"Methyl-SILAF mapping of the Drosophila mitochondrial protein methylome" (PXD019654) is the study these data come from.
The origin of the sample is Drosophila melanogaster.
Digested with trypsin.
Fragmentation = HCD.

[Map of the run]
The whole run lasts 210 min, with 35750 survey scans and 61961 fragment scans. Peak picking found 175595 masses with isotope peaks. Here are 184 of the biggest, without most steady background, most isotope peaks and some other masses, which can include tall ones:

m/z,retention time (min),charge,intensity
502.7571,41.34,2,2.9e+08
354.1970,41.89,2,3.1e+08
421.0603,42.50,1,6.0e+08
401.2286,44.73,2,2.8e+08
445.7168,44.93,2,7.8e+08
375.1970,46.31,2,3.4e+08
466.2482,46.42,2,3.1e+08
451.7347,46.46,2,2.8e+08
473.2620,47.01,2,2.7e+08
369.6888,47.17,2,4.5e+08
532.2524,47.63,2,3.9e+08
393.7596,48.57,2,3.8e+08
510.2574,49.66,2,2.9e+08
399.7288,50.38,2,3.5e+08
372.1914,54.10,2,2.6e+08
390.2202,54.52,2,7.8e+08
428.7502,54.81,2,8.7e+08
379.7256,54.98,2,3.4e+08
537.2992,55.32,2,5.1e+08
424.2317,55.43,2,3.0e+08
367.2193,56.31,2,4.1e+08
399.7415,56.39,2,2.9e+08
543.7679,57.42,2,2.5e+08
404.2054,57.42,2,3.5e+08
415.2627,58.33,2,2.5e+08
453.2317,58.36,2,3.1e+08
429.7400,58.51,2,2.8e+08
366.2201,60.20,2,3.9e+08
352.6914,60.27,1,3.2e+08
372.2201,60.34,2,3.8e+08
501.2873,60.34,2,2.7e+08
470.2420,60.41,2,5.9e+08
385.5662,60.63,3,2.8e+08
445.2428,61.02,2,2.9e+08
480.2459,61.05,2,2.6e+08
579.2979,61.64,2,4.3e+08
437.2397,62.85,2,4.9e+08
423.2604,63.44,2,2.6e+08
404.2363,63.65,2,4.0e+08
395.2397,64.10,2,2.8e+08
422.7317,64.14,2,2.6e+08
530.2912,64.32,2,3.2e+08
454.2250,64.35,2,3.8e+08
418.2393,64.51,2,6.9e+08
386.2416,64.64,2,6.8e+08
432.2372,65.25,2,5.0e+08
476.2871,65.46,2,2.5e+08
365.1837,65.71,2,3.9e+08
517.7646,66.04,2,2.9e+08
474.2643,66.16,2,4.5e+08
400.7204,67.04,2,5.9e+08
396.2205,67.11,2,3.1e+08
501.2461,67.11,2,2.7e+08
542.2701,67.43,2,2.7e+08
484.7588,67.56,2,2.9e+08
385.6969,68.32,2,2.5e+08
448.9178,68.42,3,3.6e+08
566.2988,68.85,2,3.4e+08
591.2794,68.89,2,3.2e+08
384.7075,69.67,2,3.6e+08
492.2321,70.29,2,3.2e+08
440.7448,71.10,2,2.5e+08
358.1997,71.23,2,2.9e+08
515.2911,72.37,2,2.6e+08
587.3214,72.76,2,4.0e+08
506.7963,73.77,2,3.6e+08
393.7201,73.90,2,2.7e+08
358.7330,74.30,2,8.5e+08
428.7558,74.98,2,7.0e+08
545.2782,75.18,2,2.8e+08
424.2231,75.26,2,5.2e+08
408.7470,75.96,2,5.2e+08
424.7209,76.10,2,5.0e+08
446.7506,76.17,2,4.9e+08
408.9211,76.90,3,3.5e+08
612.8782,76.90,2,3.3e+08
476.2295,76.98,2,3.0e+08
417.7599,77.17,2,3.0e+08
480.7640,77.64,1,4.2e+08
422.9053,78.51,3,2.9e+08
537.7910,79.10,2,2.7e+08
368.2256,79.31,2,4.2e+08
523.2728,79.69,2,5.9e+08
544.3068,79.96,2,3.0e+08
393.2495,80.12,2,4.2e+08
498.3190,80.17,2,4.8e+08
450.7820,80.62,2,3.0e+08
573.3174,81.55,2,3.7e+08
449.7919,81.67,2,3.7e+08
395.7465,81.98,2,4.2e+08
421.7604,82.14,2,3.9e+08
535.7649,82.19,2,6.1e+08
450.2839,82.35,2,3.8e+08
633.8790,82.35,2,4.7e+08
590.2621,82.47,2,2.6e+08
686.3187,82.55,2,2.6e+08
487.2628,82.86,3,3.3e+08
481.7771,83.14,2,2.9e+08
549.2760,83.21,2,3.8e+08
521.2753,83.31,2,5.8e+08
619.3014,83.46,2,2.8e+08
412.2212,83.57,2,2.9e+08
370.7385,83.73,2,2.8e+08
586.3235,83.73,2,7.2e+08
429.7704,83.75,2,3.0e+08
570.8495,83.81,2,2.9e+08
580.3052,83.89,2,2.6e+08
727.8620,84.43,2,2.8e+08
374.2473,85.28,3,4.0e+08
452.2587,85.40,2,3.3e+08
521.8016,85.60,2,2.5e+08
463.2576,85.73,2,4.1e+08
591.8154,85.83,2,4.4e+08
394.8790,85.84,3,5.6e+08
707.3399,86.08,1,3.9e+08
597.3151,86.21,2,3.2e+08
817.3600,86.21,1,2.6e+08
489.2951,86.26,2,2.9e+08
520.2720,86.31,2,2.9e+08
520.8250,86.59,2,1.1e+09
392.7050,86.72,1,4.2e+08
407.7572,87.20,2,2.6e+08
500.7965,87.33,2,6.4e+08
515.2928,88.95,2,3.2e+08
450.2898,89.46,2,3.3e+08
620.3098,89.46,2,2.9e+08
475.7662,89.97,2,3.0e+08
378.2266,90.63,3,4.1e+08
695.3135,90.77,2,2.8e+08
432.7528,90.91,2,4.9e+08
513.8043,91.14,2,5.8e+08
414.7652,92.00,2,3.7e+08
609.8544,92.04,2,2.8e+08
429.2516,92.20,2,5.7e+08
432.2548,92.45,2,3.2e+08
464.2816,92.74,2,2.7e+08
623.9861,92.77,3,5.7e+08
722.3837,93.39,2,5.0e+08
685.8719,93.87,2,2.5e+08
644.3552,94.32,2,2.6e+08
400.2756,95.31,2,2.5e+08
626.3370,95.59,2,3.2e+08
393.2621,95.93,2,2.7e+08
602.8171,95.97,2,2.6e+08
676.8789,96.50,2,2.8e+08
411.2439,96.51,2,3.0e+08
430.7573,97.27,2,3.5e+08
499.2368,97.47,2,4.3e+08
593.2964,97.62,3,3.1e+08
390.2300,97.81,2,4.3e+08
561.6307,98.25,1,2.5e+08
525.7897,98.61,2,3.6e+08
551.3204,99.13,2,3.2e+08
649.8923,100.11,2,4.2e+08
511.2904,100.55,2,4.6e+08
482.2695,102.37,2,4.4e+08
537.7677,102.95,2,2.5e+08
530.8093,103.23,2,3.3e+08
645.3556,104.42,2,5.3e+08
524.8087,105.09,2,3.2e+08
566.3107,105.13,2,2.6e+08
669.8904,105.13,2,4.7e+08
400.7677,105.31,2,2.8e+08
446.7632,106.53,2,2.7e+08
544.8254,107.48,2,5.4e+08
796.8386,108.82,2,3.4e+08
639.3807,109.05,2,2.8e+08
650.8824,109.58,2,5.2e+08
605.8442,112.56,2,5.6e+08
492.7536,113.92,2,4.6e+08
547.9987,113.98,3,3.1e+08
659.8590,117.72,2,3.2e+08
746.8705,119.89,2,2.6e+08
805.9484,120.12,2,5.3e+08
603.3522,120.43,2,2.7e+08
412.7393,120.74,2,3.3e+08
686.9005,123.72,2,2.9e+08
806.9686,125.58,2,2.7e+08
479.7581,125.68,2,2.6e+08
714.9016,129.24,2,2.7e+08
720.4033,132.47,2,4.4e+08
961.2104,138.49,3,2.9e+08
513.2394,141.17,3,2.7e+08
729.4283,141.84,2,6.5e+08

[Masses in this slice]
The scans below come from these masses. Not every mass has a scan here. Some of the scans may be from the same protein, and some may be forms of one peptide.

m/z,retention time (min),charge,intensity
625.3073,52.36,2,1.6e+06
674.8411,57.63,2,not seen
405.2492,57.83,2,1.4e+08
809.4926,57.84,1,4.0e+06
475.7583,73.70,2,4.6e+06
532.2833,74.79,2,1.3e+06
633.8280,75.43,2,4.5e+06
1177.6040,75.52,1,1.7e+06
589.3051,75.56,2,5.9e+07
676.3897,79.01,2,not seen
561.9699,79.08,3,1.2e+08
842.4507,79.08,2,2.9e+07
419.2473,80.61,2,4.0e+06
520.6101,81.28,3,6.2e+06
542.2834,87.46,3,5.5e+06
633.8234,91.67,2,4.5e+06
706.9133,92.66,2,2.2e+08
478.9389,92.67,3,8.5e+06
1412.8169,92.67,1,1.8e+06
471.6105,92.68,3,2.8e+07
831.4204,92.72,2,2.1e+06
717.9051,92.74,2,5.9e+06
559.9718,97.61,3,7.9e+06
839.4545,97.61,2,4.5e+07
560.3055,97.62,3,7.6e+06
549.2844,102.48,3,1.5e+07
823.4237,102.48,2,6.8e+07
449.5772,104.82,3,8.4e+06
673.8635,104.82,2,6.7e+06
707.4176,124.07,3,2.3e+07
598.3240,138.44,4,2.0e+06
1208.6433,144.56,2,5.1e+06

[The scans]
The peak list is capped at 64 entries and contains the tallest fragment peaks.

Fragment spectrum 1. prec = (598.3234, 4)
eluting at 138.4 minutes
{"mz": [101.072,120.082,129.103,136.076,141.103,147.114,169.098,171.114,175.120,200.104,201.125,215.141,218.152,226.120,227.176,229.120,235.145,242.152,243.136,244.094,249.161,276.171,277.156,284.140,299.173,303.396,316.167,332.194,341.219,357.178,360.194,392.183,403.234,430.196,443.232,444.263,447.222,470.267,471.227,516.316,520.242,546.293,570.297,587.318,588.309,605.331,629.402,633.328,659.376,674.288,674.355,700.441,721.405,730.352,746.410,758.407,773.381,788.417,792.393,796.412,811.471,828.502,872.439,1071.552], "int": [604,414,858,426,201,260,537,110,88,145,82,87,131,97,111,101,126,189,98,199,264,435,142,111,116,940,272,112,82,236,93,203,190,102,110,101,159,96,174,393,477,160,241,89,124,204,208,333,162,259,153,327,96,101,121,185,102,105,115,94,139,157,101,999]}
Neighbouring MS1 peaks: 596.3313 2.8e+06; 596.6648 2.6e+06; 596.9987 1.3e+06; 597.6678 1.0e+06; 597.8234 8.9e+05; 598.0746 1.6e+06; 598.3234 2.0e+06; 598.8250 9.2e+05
Sequence: YLQDLLQPAFKPWELVDNAK as its M+2 isotope
Estimated confidence: probable
Explained peaks:
y9	1071.552
y1-H2O	129.103
Q immonium	101.072
b4	520.242
Y immonium	136.076
F immonium	120.082
b5	633.328
internal-PAF	316.167
a2	249.161
y1	147.114
internal-LQD	357.178
a5	605.331
y6	659.376
y5	546.293
y4	447.222
b2	277.156
y2	218.152
b6	746.410
y3	332.194
y7	788.417
y4-NH3	430.196
internal-PAFK	444.263
y2-NH3	201.125

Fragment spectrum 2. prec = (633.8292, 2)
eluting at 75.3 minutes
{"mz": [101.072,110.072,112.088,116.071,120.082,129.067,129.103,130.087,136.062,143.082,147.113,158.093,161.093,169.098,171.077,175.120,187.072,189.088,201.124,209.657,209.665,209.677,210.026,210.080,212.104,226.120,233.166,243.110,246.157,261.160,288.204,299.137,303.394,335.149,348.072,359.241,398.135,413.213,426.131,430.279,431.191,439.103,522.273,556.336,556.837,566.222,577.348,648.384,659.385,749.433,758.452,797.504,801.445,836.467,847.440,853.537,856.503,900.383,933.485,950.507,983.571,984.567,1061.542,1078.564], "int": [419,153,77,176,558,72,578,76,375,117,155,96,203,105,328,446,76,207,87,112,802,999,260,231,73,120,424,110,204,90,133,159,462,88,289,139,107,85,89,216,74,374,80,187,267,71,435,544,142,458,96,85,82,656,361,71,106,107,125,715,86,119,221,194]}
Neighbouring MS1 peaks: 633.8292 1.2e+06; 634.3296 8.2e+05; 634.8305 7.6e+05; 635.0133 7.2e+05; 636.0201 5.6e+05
Sequence: STQNSTAFAIAR
Estimated confidence: secure
Explained peaks:
y9	950.507
y8	836.467
F immonium	120.082
y6	648.384
y7	749.433
y1	175.120
y5	577.348
Q immonium	101.072
b2-H2O	171.077
y10-NH3	1061.542
y4	430.279
b2	189.088
y2	246.157
a2	161.093
y10	1078.564
b3-H2O	299.137
y3	359.241
y9-NH3	933.485
y1-NH3	158.093
R-NH3 immonium	112.088
b4	431.191

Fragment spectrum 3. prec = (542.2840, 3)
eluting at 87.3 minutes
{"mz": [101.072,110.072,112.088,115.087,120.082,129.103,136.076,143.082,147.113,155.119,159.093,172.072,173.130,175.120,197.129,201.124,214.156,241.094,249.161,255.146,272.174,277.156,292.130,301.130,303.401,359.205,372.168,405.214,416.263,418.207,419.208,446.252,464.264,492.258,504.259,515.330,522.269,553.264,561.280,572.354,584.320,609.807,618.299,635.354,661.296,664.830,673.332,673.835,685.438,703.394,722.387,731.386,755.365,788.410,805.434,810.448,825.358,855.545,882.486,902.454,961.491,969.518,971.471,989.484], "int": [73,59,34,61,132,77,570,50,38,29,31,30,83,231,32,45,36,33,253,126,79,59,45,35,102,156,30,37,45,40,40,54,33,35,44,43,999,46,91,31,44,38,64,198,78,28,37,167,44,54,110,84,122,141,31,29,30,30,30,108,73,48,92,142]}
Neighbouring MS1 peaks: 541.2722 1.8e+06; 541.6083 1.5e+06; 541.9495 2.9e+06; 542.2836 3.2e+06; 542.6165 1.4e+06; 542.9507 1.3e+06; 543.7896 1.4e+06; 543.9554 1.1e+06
Sequence: AAFRN(+0.98)GLGNSIYSPR as its M+1 isotope
Estimated confidence: probable
Explained peaks:
y4	522.269
Y immonium	136.076
internal-IY-CO	249.161
y1	175.120
y5	635.354
y3	359.205
b10	989.484
b8	788.410
F immonium	120.082
y2-NH3	255.146
y6	722.387
b9	902.454
b10-H2O	971.471
b5	561.280
b7	731.386
internal-SI-CO	173.130
y2	272.174
a10	961.491
b6	618.299
a2	115.087
internal-IY	277.156
a7	703.394
b4	446.252
b2	143.082
internal-SI	201.124
y4-H2O	504.259
internal-FRN(+0.98)	419.208
R-NH3 immonium	112.088
internal-GN	172.072

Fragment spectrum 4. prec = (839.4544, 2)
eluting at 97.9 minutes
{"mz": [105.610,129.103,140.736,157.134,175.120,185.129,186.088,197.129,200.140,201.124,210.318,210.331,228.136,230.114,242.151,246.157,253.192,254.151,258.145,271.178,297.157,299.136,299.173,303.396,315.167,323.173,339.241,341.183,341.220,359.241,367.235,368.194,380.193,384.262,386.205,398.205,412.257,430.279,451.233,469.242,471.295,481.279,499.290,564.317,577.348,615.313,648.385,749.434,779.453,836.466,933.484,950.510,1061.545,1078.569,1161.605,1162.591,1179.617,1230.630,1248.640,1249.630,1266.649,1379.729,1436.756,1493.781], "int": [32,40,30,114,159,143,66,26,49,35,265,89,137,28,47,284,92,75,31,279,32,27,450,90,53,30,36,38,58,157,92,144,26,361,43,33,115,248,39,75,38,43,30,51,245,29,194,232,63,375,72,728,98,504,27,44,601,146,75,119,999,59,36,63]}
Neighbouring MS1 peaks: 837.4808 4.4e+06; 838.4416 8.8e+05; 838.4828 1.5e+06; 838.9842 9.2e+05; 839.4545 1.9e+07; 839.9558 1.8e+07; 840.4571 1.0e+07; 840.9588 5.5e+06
Compared with scan 2, the neutral mass is about 411.25 Da heavier. The peaks in common include scan 2's y3, y4, y5, y6, y7, y8, y9 and y10.
Sequence: LAGGLSTQNSTAFAIAR
Estimated confidence: secure
Explained peaks:
y12	1266.649
y9	950.510
y11	1179.617
y10	1078.569
b4	299.173
y8	836.466
a5	384.262
y2	246.157
a4	271.178
y4	430.279
y5	577.348
y7	749.434
y6	648.385
y1	175.120
y3	359.241
b2	185.129
internal-GGL	228.136
y12-NH3	1249.630
b5	412.257
a2	157.134
y10-NH3	1061.545
y9-NH3	933.484
internal-AGG	186.088
y15	1493.781
y13	1379.729
internal-GGLS	315.167
b3	242.151
y11-NH3	1162.591
b6-H2O	481.279
a6	471.295
y14	1436.756
internal-LS	201.124
internal-GLS	258.145
b6	499.290
internal-TQ	230.114
y11-H2O	1161.605

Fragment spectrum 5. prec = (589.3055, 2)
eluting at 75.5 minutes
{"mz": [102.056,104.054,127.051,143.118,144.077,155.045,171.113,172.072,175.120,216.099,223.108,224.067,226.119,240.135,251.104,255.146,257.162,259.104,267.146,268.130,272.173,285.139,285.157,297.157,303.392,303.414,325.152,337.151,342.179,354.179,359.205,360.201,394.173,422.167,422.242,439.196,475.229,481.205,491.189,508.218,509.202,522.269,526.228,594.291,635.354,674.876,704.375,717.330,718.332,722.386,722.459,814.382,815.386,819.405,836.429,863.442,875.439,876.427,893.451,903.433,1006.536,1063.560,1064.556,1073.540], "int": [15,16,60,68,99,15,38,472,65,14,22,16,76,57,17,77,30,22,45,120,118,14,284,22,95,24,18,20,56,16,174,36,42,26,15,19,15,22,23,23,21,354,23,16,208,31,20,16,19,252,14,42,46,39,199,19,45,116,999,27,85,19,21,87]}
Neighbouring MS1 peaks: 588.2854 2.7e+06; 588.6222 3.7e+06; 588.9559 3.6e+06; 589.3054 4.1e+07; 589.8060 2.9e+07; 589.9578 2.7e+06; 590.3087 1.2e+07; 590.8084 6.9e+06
Sequence: NGLGNSIYSPR
Estimated confidence: secure
Explained peaks:
y8	893.451
b2	172.072
y4	522.269
b3	285.157
y6	722.386
y5	635.354
y7	836.429
y3	359.205
b3-NH3	268.130
y2	272.173
y8-NH3	876.427
a2	144.077
y9	1006.536
y2-NH3	255.146
internal-GL-CO	143.118
y1	175.120
b4	342.179
y8-H2O	875.439
b3-H2O	267.146
b8	819.405
internal-GL	171.113
a3	257.162
b6-NH3	526.228
internal-GNS	259.104
internal-YS-CO	223.108
y10 13C	1064.556
y6-H2O	704.375
b5-NH3	439.196
y10	1063.560
b4-NH3	325.152
internal-YS	251.104
b2-NH3	155.045

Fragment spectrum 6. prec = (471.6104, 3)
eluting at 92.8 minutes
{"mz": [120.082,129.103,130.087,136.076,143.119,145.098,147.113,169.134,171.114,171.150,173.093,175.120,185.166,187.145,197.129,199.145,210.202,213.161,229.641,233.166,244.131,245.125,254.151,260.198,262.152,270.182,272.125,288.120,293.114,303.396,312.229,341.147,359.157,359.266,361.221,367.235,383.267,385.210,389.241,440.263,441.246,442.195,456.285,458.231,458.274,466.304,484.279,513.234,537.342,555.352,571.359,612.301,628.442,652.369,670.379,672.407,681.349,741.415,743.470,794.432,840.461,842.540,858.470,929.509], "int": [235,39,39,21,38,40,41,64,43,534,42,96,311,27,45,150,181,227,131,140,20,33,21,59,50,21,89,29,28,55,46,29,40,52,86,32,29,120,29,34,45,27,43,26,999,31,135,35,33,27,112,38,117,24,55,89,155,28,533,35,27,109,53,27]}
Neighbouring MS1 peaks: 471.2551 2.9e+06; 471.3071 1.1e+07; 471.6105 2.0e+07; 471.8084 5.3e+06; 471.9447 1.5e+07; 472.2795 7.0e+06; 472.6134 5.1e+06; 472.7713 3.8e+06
Sequence: LVVATADATLPVSR
Estimated confidence: secure
Explained peaks:
y4	458.274
internal-VV-CO	171.150
a2	185.166
b2	213.161
internal-VV	199.145
y4++	229.641
y5	571.359
y1	175.120
y6	672.407
y3	361.221
internal-PV-CO	169.134
b7	670.379
y8	858.470
y2	262.152
b3	312.229
y4-NH3	441.246
internal-PV	197.129
internal-VA	171.114
internal-AT	173.093
internal-ATAD	359.157
internal-AT-CO	145.098
internal-VA-CO	143.119
y4-H2O	440.263
y2-NH3	245.125
b6-H2O	537.342
b5-H2O	466.304
b4	383.267
internal-TAD	288.120
b8	741.415
y8-H2O	840.461
y9	929.509
b6	555.352
b7-H2O	652.369
internal-VVA	270.182
internal-ATA	244.131

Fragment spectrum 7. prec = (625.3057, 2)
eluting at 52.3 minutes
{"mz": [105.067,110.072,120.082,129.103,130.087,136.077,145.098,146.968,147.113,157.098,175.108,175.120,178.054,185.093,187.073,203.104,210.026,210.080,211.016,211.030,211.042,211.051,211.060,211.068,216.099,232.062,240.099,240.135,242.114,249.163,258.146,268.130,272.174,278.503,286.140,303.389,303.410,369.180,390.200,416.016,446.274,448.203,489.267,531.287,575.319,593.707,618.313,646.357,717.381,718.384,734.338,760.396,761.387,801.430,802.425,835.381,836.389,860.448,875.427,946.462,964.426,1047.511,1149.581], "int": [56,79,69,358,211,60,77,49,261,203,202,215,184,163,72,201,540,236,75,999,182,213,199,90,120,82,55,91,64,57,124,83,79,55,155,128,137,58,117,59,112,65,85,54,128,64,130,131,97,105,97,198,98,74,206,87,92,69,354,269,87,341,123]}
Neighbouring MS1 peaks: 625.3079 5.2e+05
Sequence: TTTADNAETGLR
Estimated confidence: secure
Explained peaks:
y8	875.427
y10	1047.511
y9	946.462
y1	175.120
a2	175.108
b2	203.104
y7	760.396
b2-H2O	185.093
b3-H2O	286.140
y6	646.357
y5	575.319
y4	446.274

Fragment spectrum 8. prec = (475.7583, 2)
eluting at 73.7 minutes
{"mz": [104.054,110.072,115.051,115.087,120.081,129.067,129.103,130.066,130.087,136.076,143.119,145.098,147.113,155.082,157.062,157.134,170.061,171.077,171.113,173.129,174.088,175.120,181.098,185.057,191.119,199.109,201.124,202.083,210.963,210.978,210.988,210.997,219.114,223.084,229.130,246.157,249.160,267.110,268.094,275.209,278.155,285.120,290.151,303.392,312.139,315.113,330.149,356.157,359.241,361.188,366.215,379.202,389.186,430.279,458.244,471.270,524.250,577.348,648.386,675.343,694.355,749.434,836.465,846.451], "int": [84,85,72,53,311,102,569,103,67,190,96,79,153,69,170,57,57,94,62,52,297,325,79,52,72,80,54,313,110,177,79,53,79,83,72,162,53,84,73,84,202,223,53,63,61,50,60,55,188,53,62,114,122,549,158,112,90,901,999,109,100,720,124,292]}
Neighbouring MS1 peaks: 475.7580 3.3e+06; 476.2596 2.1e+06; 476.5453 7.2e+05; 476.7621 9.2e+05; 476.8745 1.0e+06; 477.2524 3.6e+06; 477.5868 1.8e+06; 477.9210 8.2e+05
Relative to scan 2, the neutral mass is about 316.14 Da lighter. Recurring here: that scan's y1, y2, y3, y4, y5, y6, y7 and y8.
Sequence: NSTAFAIAR
Estimated confidence: secure
Explained peaks:
y6	648.386
y5	577.348
y7	749.434
y4	430.279
y1	175.120
b2	202.083
F immonium	120.081
a2	174.088
b3-H2O	285.120
y3	359.241
y2	246.157
y8	836.465
internal-AF	219.114
internal-AF-CO	191.119
y2-NH3	229.130
y7-H2O++	366.215
b4-H2O	356.157
internal-AFA	290.151
b2-NH3	185.057

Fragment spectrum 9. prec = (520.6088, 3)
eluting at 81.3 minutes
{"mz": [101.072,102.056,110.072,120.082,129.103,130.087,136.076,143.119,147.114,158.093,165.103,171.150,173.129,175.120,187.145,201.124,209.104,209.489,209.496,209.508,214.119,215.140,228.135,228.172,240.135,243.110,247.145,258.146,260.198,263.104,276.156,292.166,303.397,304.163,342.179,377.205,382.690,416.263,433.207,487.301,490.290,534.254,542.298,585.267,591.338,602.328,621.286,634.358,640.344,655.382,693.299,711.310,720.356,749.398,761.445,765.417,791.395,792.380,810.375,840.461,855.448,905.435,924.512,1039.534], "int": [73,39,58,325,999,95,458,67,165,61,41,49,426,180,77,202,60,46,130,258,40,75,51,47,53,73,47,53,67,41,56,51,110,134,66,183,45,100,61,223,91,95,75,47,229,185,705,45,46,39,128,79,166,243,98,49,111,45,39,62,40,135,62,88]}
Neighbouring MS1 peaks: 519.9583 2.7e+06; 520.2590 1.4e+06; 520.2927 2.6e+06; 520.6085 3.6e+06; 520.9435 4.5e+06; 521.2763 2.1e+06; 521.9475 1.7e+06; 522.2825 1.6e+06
Sequence: TVVNQLNAVSTEER
Estimated confidence: secure
Explained peaks:
y5	621.286
a2	173.129
b2	201.124
y1	175.120
y6	720.356
y8	905.435
y2	304.163
y7	791.395
y4	534.254
b5	542.298
Q immonium	101.072
internal-VNQ	342.179
b8	840.461
y1-NH3	158.093
y3	433.207
internal-AVS	258.146
internal-AVS-H2O	240.135
b6	655.382
E immonium	102.056
Further peaks fit a co-eluting peptide: HATGEGGTVFDAGLAR (3+, m/z 520.26): b2 209.104, y4 416.263, y5 487.301, y6 602.328, b8 711.310, y7 749.398, b9 810.375

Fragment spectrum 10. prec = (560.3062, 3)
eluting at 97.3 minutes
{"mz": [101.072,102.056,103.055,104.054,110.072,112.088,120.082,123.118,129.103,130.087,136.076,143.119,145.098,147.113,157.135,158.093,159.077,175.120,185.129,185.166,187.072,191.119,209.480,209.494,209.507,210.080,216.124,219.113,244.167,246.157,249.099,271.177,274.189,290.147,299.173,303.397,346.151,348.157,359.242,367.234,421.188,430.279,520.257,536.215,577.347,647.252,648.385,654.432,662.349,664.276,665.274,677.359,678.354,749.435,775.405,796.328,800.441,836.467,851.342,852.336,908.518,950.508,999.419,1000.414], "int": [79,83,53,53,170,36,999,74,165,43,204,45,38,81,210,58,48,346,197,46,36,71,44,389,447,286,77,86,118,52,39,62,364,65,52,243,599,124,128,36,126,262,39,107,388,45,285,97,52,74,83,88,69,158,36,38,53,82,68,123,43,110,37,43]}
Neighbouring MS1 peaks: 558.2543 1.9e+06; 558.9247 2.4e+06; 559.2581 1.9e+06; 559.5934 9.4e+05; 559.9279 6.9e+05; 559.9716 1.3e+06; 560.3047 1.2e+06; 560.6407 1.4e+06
Sequence: LAGGLSTQNSTAFAIAR as its M+1 isotope
Estimated confidence: secure
Explained peaks:
F immonium	120.082
y5	577.347
y1	175.120
y6	648.385
y4	430.279
a2	157.135
b2	185.129
y7	749.435
y3	359.242
y9	950.508
y8	836.467
Q immonium	101.072
a4	271.177
y1-NH3	158.093
y2	246.157
b4	299.173
R-NH3 immonium	112.088

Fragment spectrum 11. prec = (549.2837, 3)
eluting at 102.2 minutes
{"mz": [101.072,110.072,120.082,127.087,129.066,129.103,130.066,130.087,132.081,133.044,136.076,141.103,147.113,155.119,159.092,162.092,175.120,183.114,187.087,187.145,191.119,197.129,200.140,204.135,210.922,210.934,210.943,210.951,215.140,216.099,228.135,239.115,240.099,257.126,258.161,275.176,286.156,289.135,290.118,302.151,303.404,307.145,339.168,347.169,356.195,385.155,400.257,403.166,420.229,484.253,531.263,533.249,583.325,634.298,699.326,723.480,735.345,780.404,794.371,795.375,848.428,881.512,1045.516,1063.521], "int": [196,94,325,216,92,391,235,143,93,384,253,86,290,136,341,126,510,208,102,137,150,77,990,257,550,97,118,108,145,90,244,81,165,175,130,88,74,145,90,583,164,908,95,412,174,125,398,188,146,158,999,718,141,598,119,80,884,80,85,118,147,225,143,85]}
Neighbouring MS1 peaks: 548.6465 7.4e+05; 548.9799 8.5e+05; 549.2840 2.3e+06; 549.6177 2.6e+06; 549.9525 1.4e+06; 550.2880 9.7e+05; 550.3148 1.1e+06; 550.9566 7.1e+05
Sequence: NIQQVGGTLTTWGDR
Estimated confidence: secure
Explained peaks:
a2	200.140
y6	735.345
y4	533.249
y5	634.298
y1	175.120
y3	347.169
W immonium	159.092
b2	228.135
Q immonium	101.072
b3	356.195
b4	484.253
y7	848.428
y10-H2O	1045.516
b5	583.325
b3-NH3	339.168
internal-GGT	216.099
y10	1063.521
b8-H2O	780.404

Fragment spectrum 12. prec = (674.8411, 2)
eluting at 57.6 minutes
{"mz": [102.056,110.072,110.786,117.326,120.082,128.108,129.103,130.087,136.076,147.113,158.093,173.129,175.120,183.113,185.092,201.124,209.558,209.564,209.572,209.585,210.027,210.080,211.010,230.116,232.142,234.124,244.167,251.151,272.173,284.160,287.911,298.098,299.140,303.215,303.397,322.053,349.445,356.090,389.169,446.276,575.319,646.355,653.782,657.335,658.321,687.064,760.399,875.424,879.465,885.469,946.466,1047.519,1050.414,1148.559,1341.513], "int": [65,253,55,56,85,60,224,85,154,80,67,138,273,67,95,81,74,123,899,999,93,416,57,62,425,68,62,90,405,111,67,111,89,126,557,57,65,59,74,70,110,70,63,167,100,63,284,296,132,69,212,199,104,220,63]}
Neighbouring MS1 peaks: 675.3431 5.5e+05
Compared with scan 7, this peptide measures about 99.07 Da heavier. Recurring here: that scan's y1, y4, y5, y6, y7, y8, y9 and y10.
Sequence: VTTTADNAETGLR
Estimated confidence: secure
Explained peaks:
y8	875.424
y7	760.399
y1	175.120
y11	1148.559
y9	946.466
y10	1047.519
a2	173.129
b3-H2O	284.160
y5	575.319
b2	201.124
internal-TTAD	389.169
y4	446.276
y6	646.355
y1-NH3	158.093
b2-H2O	183.113
E immonium	102.056

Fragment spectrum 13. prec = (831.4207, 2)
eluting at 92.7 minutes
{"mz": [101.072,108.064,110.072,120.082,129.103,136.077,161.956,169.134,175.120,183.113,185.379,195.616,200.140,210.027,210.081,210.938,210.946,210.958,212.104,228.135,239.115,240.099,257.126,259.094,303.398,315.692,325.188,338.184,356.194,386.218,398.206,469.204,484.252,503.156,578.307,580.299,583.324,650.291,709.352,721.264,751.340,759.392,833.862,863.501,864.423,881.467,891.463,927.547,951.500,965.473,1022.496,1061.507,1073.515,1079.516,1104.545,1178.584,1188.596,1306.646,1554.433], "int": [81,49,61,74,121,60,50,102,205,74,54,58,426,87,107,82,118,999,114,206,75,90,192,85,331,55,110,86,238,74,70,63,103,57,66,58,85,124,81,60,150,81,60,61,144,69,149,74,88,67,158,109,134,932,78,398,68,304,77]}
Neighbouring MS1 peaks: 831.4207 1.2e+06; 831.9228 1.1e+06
Compared with scan 11, this peptide measures about 16.00 Da heavier. Recurring here: that scan's b2, b3, b4, b5 and y1. Shifted by that mass: that scan's y5 to 650.291, y6 to 751.340, y7 to 864.423, y10 to 1079.516.
Sequence: NIQQVGGTLTTW(+15.99)GDR
Estimated confidence: favoured
Explained peaks:
y10	1079.516
a2	200.140
y11	1178.584
y12	1306.646
b3	356.194
b2	228.135
y1	175.120
internal-QQ	257.126
y9	1022.496
y6	751.340
y7	864.423
y5	650.291
y10-H2O	1061.507
b4	484.252
b3-H2O	338.184
b5	583.324
Q immonium	101.072
y8	965.473

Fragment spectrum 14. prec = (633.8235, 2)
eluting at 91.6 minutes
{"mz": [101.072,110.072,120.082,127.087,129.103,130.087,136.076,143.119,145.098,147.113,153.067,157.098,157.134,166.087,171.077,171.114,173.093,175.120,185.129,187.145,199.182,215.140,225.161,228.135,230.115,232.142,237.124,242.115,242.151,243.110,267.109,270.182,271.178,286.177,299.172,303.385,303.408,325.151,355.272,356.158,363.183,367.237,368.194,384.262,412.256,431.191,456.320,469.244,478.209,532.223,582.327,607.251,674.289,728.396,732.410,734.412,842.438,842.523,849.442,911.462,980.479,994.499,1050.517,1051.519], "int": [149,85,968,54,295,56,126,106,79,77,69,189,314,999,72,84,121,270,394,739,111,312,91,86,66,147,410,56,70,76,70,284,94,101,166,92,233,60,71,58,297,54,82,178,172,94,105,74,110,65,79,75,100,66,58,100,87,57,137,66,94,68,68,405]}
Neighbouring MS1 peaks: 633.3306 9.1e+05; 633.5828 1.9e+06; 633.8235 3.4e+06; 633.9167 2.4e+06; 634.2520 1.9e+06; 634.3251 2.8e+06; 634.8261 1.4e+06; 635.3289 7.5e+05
Against scan 4, the neutral mass is about 411.26 Da lighter. Recurring here: that scan's b2, b3, b4 and b5. Moved by the same mass: that scan's y5 to 166.087 (y1 here), y6 to 237.124 (y2 here).
Sequence: LAGGLSTQNSTAF
Estimated confidence: secure
Explained peaks:
y1	166.087
F immonium	120.082
y2	237.124
b2	185.129
a2	157.134
a5	384.262
b5	412.256
b4	299.172
Q immonium	101.072
a4	271.178
internal-STQN	431.191
b9	842.438
internal-GGL	228.135
b7-H2O	582.327
b3	242.151
b8	728.396
b10-H2O	911.462

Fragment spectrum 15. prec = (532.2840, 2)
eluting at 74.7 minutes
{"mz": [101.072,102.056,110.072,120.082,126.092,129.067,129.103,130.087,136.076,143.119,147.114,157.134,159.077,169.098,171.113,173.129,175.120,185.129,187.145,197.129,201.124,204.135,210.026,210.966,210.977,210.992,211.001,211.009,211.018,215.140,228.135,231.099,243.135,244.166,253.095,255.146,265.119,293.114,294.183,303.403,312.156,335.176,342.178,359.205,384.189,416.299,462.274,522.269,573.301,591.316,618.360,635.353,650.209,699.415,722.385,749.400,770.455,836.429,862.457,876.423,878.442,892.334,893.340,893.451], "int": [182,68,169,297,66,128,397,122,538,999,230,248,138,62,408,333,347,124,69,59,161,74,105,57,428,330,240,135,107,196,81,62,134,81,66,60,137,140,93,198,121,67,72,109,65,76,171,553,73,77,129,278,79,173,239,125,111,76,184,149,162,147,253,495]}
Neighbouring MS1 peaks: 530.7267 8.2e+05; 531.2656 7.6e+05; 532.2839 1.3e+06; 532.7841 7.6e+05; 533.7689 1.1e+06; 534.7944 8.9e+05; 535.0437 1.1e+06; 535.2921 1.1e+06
Compared with scan 5, this peptide measures about 114.04 Da lighter. Shared peaks include that scan's y1, y3, y4, y5, y6, y7 and y8. Shifted by that mass: scan 5's b3 to 171.113 (b2 here), b4 to 228.135 (b3 here).
Sequence: GLGNSIYSPR
Estimated confidence: secure
Explained peaks:
a2	143.119
y4	522.269
Y immonium	136.076
y8	893.451
b2	171.113
y1	175.120
y5	635.353
y6	722.385
y8-NH3	876.423
y3	359.205
b3	228.135
y7	836.429
b4	342.178
y2-NH3	255.146

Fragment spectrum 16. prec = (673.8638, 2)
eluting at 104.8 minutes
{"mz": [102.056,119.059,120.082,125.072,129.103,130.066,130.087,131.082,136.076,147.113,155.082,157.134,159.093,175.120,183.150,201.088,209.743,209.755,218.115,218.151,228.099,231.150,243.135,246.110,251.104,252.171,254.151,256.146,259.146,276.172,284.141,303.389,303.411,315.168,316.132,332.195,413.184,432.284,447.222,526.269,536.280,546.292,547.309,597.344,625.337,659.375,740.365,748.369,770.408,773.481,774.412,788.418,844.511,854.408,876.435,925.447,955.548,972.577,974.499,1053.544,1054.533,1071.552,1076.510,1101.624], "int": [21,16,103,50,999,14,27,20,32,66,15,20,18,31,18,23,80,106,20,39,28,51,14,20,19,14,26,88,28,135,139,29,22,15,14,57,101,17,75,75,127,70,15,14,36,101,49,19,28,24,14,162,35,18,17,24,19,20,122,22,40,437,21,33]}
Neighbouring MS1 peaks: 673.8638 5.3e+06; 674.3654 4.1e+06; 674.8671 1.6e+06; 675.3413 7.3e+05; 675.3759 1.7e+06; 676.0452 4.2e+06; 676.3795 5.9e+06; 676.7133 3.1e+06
Sequence: FKPWELVDNAK
Estimated confidence: secure
Explained peaks:
y1-H2O	129.103
y9	1071.552
y7	788.418
internal-PW	284.141
b2	276.172
y9++	536.280
y8	974.499
F immonium	120.082
internal-PWE	413.184
y6	659.375
internal-PW-CO	256.146
internal-PWEL	526.269
y4	447.222
y5	546.292
y1	147.113
y3	332.195
internal-PWELVD	740.365
y9-NH3	1054.533
y2	218.151
internal-PWELV	625.337
y7-H2O	770.408
b2-NH3	259.146
y1-NH3	130.087
y9-H2O	1053.544
E immonium	102.056
W immonium	159.093
y3-NH3	315.168
internal-WE	316.132
internal-EL	243.135

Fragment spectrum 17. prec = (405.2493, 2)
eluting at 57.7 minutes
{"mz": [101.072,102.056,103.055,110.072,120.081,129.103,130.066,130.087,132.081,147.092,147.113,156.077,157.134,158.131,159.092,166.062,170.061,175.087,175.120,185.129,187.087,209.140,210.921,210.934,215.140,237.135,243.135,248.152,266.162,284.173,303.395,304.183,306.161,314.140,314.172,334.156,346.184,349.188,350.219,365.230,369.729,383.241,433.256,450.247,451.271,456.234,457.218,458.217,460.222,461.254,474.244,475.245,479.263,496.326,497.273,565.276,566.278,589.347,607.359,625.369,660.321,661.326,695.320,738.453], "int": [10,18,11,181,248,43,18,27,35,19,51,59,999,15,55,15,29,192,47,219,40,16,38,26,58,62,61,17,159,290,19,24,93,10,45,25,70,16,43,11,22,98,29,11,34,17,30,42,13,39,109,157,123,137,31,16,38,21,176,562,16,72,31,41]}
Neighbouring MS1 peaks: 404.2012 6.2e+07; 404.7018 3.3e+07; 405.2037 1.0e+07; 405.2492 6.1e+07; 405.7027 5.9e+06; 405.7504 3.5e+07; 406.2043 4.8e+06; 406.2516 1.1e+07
Sequence: AIELVHK
Estimated confidence: secure
Explained peaks:
a2	157.134
y5	625.369
y2	284.173
b2	185.129
H immonium	110.072
y5-H2O	607.359
y2-H2O	266.162
y4	496.326
internal-ELVH	479.263
y3	383.241
internal-VH	237.135
internal-IE	243.135
internal-IE-CO	215.140
y1	147.113
b3	314.172
internal-LVH	350.219
y1-H2O	129.103
y6	738.453
y1-NH3	130.087
y5-H2O++	304.183
y6++	369.729
E immonium	102.056
internal-VH-CO	209.140
y3-H2O	365.230

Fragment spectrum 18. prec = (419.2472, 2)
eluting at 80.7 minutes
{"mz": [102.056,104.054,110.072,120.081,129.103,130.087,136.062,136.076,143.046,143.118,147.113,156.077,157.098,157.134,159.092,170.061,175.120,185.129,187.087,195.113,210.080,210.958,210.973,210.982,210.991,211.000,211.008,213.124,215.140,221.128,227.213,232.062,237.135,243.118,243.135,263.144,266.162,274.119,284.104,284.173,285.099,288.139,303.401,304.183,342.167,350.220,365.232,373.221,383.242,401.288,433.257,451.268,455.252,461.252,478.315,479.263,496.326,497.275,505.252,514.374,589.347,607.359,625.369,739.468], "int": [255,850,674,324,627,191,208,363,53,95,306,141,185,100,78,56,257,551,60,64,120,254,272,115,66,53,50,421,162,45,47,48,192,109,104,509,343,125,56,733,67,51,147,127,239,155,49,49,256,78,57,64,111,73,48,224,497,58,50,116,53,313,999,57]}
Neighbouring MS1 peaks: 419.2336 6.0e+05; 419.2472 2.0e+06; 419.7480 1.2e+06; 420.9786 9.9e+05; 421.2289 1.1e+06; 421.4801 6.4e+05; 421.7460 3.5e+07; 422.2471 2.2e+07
Against scan 17, this peptide measures about 28.00 Da heavier. Shared peaks include that scan's y1, y2, y3, y4 and y5. Moved by the same mass: scan 17's b2 to 213.124, b3 to 342.167.
Sequence: (+27.99)-AIELVHK
Estimated confidence: probable
Explained peaks:
y5	625.369
y2	284.173
H immonium	110.072
y1-H2O	129.103
a2	185.129
y4	496.326
b2	213.124
y2-H2O	266.162
y5-H2O	607.359
y1	147.113
y3	383.242
E immonium	102.056
b3	342.167
internal-ELVH	479.263
internal-VH	237.135
y1-NH3	130.087
internal-IE-CO	215.140
internal-LVH	350.220
y5-H2O++	304.183
b4	455.252
internal-IE	243.135
b2-H2O	195.113
y3-H2O	365.232
y4-H2O	478.315

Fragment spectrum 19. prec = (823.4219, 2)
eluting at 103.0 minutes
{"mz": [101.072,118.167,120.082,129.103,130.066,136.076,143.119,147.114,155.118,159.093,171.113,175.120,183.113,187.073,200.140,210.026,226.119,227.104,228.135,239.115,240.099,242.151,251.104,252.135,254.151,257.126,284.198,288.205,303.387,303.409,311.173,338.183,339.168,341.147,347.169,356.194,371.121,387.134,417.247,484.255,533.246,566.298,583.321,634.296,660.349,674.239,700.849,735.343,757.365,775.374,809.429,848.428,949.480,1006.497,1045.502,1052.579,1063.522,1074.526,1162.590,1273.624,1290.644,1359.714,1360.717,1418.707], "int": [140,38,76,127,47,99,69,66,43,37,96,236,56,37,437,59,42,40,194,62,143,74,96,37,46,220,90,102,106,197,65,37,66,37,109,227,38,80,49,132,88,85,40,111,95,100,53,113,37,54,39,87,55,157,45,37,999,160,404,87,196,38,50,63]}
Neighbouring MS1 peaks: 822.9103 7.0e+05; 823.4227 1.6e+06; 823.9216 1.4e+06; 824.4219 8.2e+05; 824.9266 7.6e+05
Same neutral mass as scan 11, at another charge. Shared peaks include scan 11's b5, y1, y3, y4, y5, y6, y7 and y10.
Sequence: NIQQVGGTLTTWGDR
Estimated confidence: secure
Explained peaks:
y10	1063.522
a2	200.140
y11	1162.590
y1	175.120
b3	356.194
internal-QQ	257.126
y12	1290.644
b2	228.135
y9	1006.497
Q immonium	101.072
b4	484.255
y6	735.343
y5	634.296
y3	347.169
y4	533.246
y7	848.428
y12-NH3	1273.624
b5-NH3	566.298
internal-IQ	242.151
b3-NH3	339.168
y13	1418.707
y8	949.480
y13-H2O++	700.849
y10-H2O	1045.502
b5	583.321
b3-H2O	338.183
W immonium	159.093

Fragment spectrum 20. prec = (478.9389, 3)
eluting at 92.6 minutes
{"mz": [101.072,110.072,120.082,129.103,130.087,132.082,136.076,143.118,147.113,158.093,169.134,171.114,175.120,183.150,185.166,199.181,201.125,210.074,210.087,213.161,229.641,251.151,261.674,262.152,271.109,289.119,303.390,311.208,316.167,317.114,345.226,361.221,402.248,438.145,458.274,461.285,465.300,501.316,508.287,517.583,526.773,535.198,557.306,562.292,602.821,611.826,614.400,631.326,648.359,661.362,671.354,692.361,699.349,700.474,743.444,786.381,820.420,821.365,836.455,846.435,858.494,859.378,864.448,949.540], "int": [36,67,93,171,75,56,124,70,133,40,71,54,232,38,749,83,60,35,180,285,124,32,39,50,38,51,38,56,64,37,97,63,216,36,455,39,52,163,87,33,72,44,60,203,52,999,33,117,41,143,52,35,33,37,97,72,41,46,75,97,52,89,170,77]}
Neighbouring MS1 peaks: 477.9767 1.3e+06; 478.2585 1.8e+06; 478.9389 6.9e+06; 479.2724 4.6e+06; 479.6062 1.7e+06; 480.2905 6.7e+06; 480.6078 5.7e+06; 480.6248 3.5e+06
Against scan 6, the neutral mass is about 21.99 Da heavier. The peaks in common include that scan's b2, y1, y2, y3, y4 and y4++. Shifted by that mass: scan 6's b7 to 692.361.
Sequence: LVVATADATLPVSR + a sodium ion in place of a proton (+21.982 Da) (site open)
Estimated confidence: probable
Explained peaks:
y12++	611.826
a2	185.166
y4	458.274
b2	213.161
y1	175.120
y11++	562.292
b9	864.448
y13++	661.362
y4++	229.641
y7	743.444
b9-H2O	846.435
a9	836.455
y10++	526.773
internal-VA-CO	143.118
y3	361.221
internal-VA	171.114
y12-H2O++	602.821
y2	262.152
y1-NH3	158.093
b7	692.361

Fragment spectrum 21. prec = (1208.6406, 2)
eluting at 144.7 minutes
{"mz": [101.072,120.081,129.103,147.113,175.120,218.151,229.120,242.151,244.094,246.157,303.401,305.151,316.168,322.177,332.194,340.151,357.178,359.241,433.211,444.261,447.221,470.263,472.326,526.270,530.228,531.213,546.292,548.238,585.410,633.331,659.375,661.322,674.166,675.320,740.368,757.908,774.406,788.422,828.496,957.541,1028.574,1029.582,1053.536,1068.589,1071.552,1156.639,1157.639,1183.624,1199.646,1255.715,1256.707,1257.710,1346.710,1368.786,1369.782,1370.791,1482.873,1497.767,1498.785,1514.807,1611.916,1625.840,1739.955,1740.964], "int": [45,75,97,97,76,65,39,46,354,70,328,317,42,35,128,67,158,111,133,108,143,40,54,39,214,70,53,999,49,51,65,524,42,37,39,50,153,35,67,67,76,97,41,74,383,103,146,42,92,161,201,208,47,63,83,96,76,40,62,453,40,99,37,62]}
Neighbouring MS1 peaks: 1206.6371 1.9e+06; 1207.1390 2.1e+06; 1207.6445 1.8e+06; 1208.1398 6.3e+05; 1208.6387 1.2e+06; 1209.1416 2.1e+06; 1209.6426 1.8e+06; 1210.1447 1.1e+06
Compared with scan 16, the neutral mass is about 1069.55 Da heavier. Shared peaks include that scan's y1, y2, y3, y4, y5, y6, y7 and y9.
Sequence: (+27.99)-YLQDLLQPAFKPWELVDNAK
Estimated confidence: probable
Explained peaks:
b4	548.238
b5	661.322
y13	1514.807
y9	1071.552
internal-QD	244.094
b2	305.151
b4-H2O	530.228
internal-LQD	357.178
b6	774.406
y4	447.221
b3	433.211
y3	332.194
internal-PAFK	444.261
y14-NH3	1625.840
y1-H2O	129.103
y1	147.113
y10	1199.646
F immonium	120.081
b4-NH3	531.213
y2	218.151
y6	659.375
y5	546.292
a5	633.331
y13++	757.908
y11	1346.710
internal-LQ	242.151
Q immonium	101.072
internal-PAF	316.168
b9-NH3	1053.536
internal-LQDL	470.263
y13-NH3	1497.767
internal-DL	229.120
internal-PWELVD	740.368
internal-PWEL	526.270
y7	788.422

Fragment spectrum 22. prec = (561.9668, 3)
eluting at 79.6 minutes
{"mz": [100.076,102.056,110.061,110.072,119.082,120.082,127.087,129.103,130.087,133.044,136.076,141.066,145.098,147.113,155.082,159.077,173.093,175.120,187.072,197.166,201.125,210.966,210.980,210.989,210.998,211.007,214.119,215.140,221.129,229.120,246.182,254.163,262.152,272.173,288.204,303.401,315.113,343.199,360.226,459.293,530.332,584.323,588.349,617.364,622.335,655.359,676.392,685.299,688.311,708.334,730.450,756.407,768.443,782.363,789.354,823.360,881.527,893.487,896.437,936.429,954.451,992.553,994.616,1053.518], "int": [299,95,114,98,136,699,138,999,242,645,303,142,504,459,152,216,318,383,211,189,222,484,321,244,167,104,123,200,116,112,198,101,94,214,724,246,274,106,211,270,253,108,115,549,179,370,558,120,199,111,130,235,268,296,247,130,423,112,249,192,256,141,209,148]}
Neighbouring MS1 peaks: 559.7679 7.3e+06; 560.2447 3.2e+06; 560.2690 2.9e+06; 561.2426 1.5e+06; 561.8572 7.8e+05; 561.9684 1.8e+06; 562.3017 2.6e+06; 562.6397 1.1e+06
Sequence: ATC(+57.02)PRPVGDLSAVNVK
Estimated confidence: secure
Explained peaks:
y1-H2O	129.103
C(cam) immonium	133.044
y13++	676.392
y6	617.364
a2	145.098
y1	147.113
b2	173.093
b3-H2O	315.113
y4	459.293
b9	954.451
y5	530.332
y1-NH3	130.087
y14++	756.407
y3	360.226
y2	246.182
internal-PRPVGD	622.335
b2-H2O	155.082
y7	730.450
y3-NH3	343.199

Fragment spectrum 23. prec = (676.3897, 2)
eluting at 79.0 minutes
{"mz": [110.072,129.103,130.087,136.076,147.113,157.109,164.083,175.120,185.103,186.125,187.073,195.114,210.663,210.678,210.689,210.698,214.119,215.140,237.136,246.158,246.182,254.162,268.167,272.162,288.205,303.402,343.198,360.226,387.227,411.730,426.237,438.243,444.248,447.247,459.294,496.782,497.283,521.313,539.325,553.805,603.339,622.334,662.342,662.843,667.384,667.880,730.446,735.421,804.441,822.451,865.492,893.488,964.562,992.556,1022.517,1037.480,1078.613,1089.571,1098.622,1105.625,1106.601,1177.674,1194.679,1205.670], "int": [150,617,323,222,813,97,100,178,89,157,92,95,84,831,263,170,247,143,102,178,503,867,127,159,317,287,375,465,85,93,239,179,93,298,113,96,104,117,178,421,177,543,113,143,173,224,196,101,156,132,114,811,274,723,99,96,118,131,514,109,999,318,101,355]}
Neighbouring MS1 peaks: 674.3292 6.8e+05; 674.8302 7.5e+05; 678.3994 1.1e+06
Compared with scan 22, this peptide measures about 332.11 Da lighter. The peaks in common include scan 22's y1, y2, y3, y4 and y7. Shifted by that mass: scan 22's b9 to 622.334 (b6 here).
Sequence: PRPVGDLSAVNVK
Estimated confidence: secure
Explained peaks:
b11	1106.601
b2	254.162
y1	147.113
b9	893.488
b10	992.556
y1-H2O	129.103
b6	622.334
y11	1098.622
y2	246.182
y3	360.226
b11++	553.805
y3-NH3	343.198
b12	1205.670
y1-NH3	130.087
a12	1177.674
b9++	447.247
a10	964.562
internal-VN	214.119
parent-NH3++	667.880
y7	730.446
b9-H2O++	438.243
b12++	603.339
parent-H2O++	667.384
internal-LSA	272.162
internal-VN-CO	186.125
b8-H2O	804.441
b8	822.451
b11-NH3	1089.571
a11	1078.613
a9	865.492
y4	459.294
b10++ 13C	497.283
b2-NH3	237.136
b7	735.421
b10++	496.782
b8++	411.730

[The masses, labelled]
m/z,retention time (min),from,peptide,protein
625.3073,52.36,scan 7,TTTADNAETGLR,UQCR-C2
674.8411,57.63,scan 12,VTTTADNAETGLR,UQCR-C2
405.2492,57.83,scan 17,AIELVHK,UQCR-C2
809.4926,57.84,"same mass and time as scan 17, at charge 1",AIELVHK,UQCR-C2
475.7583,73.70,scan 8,NSTAFAIAR,UQCR-C2
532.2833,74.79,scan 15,GLGNSIYSPR,UQCR-C2
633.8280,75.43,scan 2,STQNSTAFAIAR,UQCR-C2
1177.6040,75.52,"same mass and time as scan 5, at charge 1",NGLGNSIYSPR,UQCR-C2
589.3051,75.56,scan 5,NGLGNSIYSPR,UQCR-C2
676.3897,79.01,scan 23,PRPVGDLSAVNVK,UQCR-C2
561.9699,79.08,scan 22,ATC(+57.02)PRPVGDLSAVNVK,UQCR-C2
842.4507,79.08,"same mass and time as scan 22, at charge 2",ATC(+57.02)PRPVGDLSAVNVK,UQCR-C2
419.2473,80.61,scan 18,(+27.99)-AIELVHK,UQCR-C2
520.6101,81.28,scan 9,TVVNQLNAVSTEER,UQCR-C2
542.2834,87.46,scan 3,AAFRN(+0.98)GLGNSIYSPR as its M+1 isotope,UQCR-C2
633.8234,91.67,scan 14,LAGGLSTQNSTAF,UQCR-C2
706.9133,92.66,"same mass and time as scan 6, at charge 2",LVVATADATLPVSR,UQCR-C2
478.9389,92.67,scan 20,LVVATADATLPVSR with a sodium ion in place of a proton (+21.982 Da); the site is not settled,UQCR-C2
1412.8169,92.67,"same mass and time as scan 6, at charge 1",LVVATADATLPVSR,UQCR-C2
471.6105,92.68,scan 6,LVVATADATLPVSR,UQCR-C2
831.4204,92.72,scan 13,NIQQVGGTLTTW(+15.99)GDR (uncertain),"UQCR-C2, if the peptide is right"
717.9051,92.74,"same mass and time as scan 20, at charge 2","LVVATADATLPVSR, carrying a sodium ion in place of a proton (+21.982 Da) at an undetermined site",UQCR-C2
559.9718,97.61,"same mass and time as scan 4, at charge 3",LAGGLSTQNSTAFAIAR,UQCR-C2
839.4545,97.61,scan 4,LAGGLSTQNSTAFAIAR,UQCR-C2
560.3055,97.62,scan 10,LAGGLSTQNSTAFAIAR as its M+1 isotope,UQCR-C2
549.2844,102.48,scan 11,NIQQVGGTLTTWGDR,UQCR-C2
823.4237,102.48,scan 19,NIQQVGGTLTTWGDR,UQCR-C2
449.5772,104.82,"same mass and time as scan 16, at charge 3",FKPWELVDNAK,UQCR-C2
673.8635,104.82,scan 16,FKPWELVDNAK,UQCR-C2
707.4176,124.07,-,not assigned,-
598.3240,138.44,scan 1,YLQDLLQPAFKPWELVDNAK as its M+2 isotope,UQCR-C2
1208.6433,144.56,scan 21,(+27.99)-YLQDLLQPAFKPWELVDNAK,UQCR-C2

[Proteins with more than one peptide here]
- Scans 1, 2, 3, 4, 5, 6, 7, 8, 9, 10, 11, 12, 14, 15, 16, 17, 18, 19, 20, 21, 22 and 23: 17 peptides of AT02348p (UQCR-C2, Q9VV75). These scans cover residues 20-35, 41-54, 79-110 and 117-185 of its 440 residues. Scan 13 may belong here too.